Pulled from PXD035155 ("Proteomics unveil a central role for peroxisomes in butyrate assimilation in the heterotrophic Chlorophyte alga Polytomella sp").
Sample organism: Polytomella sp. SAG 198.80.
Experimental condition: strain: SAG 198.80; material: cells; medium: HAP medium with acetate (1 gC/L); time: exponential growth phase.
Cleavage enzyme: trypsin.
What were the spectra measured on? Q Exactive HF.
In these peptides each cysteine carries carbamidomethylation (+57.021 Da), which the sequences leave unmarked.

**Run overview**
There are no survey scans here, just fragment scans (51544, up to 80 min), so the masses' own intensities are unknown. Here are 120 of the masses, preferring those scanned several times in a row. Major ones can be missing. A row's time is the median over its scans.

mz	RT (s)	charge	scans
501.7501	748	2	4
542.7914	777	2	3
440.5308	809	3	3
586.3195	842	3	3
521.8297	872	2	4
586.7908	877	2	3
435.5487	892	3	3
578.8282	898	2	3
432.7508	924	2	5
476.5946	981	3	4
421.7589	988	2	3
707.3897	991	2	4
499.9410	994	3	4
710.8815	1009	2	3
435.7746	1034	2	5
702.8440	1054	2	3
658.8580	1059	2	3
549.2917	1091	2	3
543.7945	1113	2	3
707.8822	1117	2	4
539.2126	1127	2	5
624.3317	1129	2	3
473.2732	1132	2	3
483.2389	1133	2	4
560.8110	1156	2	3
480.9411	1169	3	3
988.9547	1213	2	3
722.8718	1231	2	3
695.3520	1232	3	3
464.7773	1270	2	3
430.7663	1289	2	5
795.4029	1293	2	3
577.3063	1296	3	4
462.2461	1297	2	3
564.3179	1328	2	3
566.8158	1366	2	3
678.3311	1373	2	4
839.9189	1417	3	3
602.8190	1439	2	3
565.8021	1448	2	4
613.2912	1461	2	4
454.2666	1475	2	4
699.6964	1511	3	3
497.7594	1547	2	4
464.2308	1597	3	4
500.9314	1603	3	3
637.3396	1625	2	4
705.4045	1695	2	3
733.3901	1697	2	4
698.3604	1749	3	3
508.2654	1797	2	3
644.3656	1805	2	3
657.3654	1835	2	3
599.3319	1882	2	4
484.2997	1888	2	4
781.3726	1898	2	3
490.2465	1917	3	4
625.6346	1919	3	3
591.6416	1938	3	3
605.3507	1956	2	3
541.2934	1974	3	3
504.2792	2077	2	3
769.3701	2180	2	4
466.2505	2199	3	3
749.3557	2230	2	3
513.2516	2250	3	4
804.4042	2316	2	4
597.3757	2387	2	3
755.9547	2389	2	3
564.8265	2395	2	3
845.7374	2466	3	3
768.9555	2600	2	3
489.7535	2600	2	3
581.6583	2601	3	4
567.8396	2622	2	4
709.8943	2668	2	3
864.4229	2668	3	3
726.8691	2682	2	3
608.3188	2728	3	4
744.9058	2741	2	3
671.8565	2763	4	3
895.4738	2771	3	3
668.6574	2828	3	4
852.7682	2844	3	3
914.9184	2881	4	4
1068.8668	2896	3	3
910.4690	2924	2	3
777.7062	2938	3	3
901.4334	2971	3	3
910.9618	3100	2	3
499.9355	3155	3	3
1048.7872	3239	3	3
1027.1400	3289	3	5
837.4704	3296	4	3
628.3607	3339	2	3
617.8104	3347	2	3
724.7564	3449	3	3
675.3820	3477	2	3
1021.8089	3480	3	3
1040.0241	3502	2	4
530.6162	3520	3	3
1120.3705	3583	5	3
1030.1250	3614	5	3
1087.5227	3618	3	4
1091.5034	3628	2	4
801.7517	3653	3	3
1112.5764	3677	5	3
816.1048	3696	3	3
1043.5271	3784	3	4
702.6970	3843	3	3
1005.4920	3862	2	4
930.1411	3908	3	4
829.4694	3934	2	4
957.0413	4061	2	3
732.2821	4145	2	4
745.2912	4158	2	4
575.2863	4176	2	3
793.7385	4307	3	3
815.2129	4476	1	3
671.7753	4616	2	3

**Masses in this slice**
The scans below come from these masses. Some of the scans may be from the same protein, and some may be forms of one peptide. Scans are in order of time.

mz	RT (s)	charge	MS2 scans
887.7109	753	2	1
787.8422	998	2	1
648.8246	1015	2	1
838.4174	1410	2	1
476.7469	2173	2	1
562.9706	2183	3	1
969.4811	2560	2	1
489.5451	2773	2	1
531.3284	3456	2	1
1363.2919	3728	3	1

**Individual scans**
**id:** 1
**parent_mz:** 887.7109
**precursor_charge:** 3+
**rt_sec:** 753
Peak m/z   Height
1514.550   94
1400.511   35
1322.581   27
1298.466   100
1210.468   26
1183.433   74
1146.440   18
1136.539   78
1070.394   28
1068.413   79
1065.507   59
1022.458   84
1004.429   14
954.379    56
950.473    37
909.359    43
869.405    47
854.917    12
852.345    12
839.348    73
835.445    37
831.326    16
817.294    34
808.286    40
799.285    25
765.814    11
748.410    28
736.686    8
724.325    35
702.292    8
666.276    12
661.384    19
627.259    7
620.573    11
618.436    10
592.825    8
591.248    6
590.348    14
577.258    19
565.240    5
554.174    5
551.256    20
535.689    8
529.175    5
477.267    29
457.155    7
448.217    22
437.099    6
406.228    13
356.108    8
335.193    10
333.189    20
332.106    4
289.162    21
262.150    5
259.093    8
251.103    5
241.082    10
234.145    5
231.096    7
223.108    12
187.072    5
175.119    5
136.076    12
Candidate: YSGEEEEKEEEGEADDSSALAATSK (very high, 99%)
Source protein: DNA topoisomerase 2 (PPAR00522_LOCUS18965, A0A7S0VEL9, Polytomella parva)
Labelled peaks:
m/z 234.145: y(2)
m/z 335.193: y(3)
m/z 406.228: y(4)
m/z 477.267: y(5)
m/z 590.348: y(6)
m/z 661.384: y(7)
m/z 748.410: y(8)
m/z 835.445: y(9)
m/z 950.473: y(10)
m/z 1065.507: y(11)
m/z 1136.539: y(12)
m/z 251.103: b(2)
m/z 1210.468: b(10)
m/z 223.108: a(2)
m/z 136.076: immonium Y

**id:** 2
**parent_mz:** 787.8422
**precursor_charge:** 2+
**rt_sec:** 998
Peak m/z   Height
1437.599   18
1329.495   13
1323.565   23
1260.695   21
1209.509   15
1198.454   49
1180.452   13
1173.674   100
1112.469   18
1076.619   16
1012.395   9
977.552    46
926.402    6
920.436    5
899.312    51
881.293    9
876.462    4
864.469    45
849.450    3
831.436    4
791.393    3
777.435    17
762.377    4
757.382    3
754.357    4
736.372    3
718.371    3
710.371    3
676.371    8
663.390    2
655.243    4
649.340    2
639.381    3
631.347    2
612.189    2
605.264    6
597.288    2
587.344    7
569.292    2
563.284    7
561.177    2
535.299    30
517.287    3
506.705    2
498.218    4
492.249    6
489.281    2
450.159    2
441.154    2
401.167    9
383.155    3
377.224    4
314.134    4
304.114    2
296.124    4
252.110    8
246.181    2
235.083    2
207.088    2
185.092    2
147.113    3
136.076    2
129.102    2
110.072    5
Candidate: HNSSNDEDIADMVK (very high, 99%)
Source protein: Glycine cleavage system P-protein N-terminal domain-containing protein (PPAR00522_LOCUS19934, A0A7S0VS26, Polytomella parva)
Labelled peaks:
m/z 147.113: y(1)
m/z 246.181: y(2)
m/z 377.224: y(3)
m/z 492.249: y(4)
m/z 563.284: y(5)
m/z 676.371: y(6)
m/z 791.393: y(7)
m/z 920.436: y(8)
m/z 1323.565: y(12)
m/z 1437.599: y(13)
m/z 252.110: b(2)
m/z 655.243: b(6)
m/z 899.312: b(8)
m/z 450.159: b(8)^2
m/z 1012.395: b(9)
m/z 506.705: b(9)^2
m/z 1198.454: b(11)
m/z 1329.495: b(12)
m/z 129.102: y(1)-18
m/z 235.083: b(2)-17
m/z 881.293: b(8)-18
m/z 441.154: b(8)-18^2
m/z 1180.452: b(11)-18
m/z 110.072: immonium H

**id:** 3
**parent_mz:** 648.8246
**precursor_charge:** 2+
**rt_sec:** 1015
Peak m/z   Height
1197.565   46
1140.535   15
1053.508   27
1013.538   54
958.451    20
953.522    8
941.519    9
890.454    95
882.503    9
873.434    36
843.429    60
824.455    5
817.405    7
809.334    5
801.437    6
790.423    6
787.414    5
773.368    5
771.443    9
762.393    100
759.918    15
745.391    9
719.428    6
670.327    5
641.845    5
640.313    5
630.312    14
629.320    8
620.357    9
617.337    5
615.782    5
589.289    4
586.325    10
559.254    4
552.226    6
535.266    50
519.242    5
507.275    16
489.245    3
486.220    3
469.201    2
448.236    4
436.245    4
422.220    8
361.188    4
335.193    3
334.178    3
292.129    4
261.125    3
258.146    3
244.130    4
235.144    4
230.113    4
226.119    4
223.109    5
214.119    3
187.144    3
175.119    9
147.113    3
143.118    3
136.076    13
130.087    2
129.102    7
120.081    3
Candidate: VGSYQNISCIR (very high, 99%)
Source protein: tRNA (guanine-N(7)-)-methyltransferase (PPAR00522_LOCUS3003, A0A7S0YB59, Polytomella parva)
Labelled peaks:
m/z 175.119: y(1)
m/z 448.236: y(3)
m/z 535.266: y(4)
m/z 890.454: y(7)
m/z 1053.508: y(8)
m/z 1140.535: y(9)
m/z 1197.565: y(10)
m/z 244.130: b(3)
m/z 762.393: b(7)
m/z 873.434: y(7)-17
m/z 226.119: b(3)-18
m/z 129.102: a(2)
m/z 640.313: p-17^2
m/z 292.129: YQ internal
m/z 136.076: immonium Y

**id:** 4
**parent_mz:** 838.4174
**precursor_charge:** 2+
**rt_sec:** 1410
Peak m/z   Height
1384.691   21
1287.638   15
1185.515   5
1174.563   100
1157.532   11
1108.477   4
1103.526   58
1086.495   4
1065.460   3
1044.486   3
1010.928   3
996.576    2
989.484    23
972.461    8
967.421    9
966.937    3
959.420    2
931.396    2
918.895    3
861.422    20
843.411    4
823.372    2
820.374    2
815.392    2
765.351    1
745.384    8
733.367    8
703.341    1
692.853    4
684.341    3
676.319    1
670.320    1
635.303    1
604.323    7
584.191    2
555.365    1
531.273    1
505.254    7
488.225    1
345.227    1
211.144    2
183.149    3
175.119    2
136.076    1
Candidate: FGSPIANQQEVCGIR (very high, 99%)
Source protein: MIR domain-containing protein (PPAR00522_LOCUS15256, A0A7S0YPH1, Polytomella parva)
Labelled peaks:
m/z 175.119: y(1)
m/z 345.227: y(3)
m/z 505.254: y(4)
m/z 604.323: y(5)
m/z 733.367: y(6)
m/z 861.422: y(7)
m/z 989.484: y(8)
m/z 1103.526: y(9)
m/z 1174.563: y(10)
m/z 1287.638: y(11)
m/z 1384.691: y(12)
m/z 692.853: y(12)^2
m/z 488.225: y(4)-17
m/z 843.411: y(7)-18
m/z 972.461: y(8)-17
m/z 1086.495: y(9)-17
m/z 1157.532: y(10)-17
m/z 684.341: y(12)-17^2
m/z 670.320: b(7)-17
m/z 183.149: PI-28 internal
m/z 211.144: PI internal

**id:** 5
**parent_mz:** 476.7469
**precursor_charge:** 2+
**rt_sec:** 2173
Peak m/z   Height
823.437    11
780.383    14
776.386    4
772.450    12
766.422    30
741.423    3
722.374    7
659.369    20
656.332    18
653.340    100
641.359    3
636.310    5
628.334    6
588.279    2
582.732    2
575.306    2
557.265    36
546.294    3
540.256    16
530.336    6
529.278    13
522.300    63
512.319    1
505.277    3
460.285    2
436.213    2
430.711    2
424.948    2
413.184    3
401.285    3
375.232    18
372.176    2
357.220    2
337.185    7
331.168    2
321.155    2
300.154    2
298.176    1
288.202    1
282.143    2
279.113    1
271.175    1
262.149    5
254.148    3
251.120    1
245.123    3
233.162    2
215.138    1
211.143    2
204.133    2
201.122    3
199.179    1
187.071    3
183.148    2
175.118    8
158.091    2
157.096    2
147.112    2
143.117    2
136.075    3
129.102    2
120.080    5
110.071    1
Candidate: EGLMFLSR (very high, 99%)
Source protein: Uncharacterized protein (PPAR00522_LOCUS13564, A0A7S0V624, Polytomella parva)
Labelled peaks:
m/z 175.118: y(1)
m/z 262.149: y(2)
m/z 375.232: y(3)
m/z 522.300: y(4)
m/z 653.340: y(5)
m/z 766.422: y(6)
m/z 823.437: y(7)
m/z 187.071: b(2)
m/z 300.154: b(3)
m/z 158.091: y(1)-17
m/z 245.123: y(2)-17
m/z 357.220: y(3)-18
m/z 505.277: y(4)-17
m/z 636.310: y(5)-17
m/z 282.143: b(3)-18
m/z 413.184: b(4)-18
m/z 201.122: LS internal
m/z 251.120: MF-28 internal
m/z 279.113: MF internal
m/z 120.080: immonium F

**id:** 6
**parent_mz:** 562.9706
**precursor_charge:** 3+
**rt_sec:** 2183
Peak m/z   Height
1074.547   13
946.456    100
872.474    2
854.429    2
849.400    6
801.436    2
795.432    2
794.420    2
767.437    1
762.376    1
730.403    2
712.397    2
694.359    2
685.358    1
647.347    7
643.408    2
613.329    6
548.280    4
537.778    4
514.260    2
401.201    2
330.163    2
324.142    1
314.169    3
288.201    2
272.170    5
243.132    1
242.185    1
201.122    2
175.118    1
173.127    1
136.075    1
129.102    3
Candidate: VSLEALKPSDVFEPR (very high, 99%)
Source protein: Glycine cleavage system P-protein N-terminal domain-containing protein (PPAR00522_LOCUS19934, A0A7S0VS26, Polytomella parva)
Labelled peaks:
m/z 175.118: y(1)
m/z 272.170: y(2)
m/z 548.280: y(4)
m/z 647.347: y(5)
m/z 762.376: y(6)
m/z 849.400: y(7)
m/z 946.456: y(8)
m/z 1074.547: y(9)
m/z 537.778: y(9)^2
m/z 694.359: y(12)^2
m/z 794.420: y(14)^2
m/z 685.358: y(12)-18^2
m/z 173.127: SL-28 internal
m/z 201.122: SL internal
m/z 242.185: LK internal
m/z 243.132: LE internal
m/z 314.169: LEA internal
m/z 330.163: SLE internal
m/z 401.201: SLEA internal

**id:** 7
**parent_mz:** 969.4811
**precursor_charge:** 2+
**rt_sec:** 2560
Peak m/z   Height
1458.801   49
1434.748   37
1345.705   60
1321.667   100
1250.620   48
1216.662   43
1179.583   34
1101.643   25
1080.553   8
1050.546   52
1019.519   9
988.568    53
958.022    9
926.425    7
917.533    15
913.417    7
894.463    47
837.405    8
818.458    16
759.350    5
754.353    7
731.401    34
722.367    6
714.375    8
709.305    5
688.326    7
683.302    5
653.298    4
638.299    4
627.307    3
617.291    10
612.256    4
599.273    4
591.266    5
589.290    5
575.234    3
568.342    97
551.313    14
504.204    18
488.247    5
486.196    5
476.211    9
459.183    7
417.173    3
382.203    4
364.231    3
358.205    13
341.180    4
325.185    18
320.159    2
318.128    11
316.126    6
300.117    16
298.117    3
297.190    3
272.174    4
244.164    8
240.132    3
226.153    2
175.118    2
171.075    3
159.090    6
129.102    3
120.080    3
Candidate: STEWIAAEGVYYPLNPK (very high, 99%)
Source protein: MIR domain-containing protein (PPAR00522_LOCUS15256, A0A7S0YPH1, Polytomella parva)
Labelled peaks:
m/z 244.164: y(2)
m/z 358.205: y(3)
m/z 568.342: y(5)
m/z 731.401: y(6)
m/z 894.463: y(7)
m/z 1050.546: y(9)
m/z 1179.583: y(10)
m/z 1250.620: y(11)
m/z 1321.667: y(12)
m/z 1434.748: y(13)
m/z 318.128: b(3)
m/z 504.204: b(4)
m/z 617.291: b(5)
m/z 688.326: b(6)
m/z 759.350: b(7)
m/z 129.102: y(1)-18
m/z 226.153: y(2)-18
m/z 341.180: y(3)-17
m/z 551.313: y(5)-17
m/z 714.375: y(6)-17
m/z 171.075: b(2)-18
m/z 300.117: b(3)-18
m/z 486.196: b(4)-18
m/z 599.273: b(5)-18
m/z 476.211: a(4)
m/z 589.290: a(5)
m/z 298.117: EW-18 internal
m/z 316.126: EW internal
m/z 320.159: GVY internal
m/z 325.185: PLN internal
m/z 417.173: TEW internal
m/z 488.247: YPLN internal
m/z 159.090: immonium W

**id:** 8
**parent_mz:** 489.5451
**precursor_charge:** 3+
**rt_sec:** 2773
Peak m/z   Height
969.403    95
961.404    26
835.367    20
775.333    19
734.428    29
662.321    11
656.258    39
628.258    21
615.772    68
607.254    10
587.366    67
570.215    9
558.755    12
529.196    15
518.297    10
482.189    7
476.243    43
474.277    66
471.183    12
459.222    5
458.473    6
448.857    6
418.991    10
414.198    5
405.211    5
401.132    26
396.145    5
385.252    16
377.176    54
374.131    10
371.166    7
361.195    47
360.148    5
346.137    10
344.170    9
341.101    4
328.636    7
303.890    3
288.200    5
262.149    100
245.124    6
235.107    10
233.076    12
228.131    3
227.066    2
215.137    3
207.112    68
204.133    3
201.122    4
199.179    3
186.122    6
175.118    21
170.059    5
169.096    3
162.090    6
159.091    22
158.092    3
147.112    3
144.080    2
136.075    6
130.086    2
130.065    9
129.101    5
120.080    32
Candidate: unidentified

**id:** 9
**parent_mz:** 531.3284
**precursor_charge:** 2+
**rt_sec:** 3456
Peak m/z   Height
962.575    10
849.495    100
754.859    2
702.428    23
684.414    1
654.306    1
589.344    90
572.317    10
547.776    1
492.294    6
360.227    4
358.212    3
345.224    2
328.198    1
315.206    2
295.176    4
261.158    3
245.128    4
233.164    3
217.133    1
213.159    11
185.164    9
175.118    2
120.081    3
Candidate: VLFTAGKAVR (moderate, 65%)
Labelled peaks:
m/z 175.118: y(1)
m/z 345.224: y(3)
m/z 702.428: y(7)
m/z 849.495: y(8)
m/z 962.575: y(9)
m/z 213.159: b(2)
m/z 360.227: b(3)
m/z 328.198: y(3)-17
m/z 684.414: y(7)-18
m/z 185.164: a(2)
m/z 233.164: LF-28 internal
m/z 261.158: LF internal
m/z 120.081: immonium F

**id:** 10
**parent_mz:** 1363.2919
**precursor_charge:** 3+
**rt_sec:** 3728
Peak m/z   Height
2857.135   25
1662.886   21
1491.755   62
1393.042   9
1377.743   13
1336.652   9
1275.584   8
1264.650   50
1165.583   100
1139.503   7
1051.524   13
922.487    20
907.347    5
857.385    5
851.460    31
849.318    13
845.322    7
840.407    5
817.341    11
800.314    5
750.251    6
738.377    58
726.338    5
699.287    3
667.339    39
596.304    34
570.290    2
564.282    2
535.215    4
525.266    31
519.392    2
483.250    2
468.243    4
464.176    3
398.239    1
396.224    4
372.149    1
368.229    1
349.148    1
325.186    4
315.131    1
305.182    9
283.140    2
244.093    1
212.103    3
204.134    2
Candidate: none found

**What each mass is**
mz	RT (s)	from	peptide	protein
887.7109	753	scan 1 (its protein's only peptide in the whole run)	YSGEEEEKEEEGEADDSSALAATSK	DNA topoisomerase 2 (A0A7S0VEL9) (rests on one peptide)
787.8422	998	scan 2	HNSSNDEDIADMVK	Glycine cleavage system P-protein N-terminal domain-containing protein (A0A7S0VS26)
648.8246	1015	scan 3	VGSYQNISCIR	tRNA (guanine-N(7)-)-methyltransferase (A0A7S0YB59)
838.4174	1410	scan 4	FGSPIANQQEVCGIR	MIR domain-containing protein (A0A7S0YPH1)
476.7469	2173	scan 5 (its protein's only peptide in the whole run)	EGLMFLSR	Uncharacterized protein (A0A7S0V624) (rests on one peptide)
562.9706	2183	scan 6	VSLEALKPSDVFEPR	Glycine cleavage system P-protein N-terminal domain-containing protein (A0A7S0VS26)
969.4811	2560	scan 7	STEWIAAEGVYYPLNPK	MIR domain-containing protein (A0A7S0YPH1)
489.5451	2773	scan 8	no label	-
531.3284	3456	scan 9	VLFTAGKAVR (uncertain)	-
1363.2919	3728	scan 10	no label	-

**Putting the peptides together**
- Scans 2 and 6: 2 peptides of Glycine cleavage system P-protein N-terminal domain-containing protein (PPAR00522_LOCUS19934, A0A7S0VS26, Polytomella parva). These scans cover residues 94-122 of its 732 residues.
- Scans 4 and 7: 2 peptides of MIR domain-containing protein (PPAR00522_LOCUS15256, A0A7S0YPH1, Polytomella parva). These scans cover residues 170-184 and 189-205 of its 220 residues.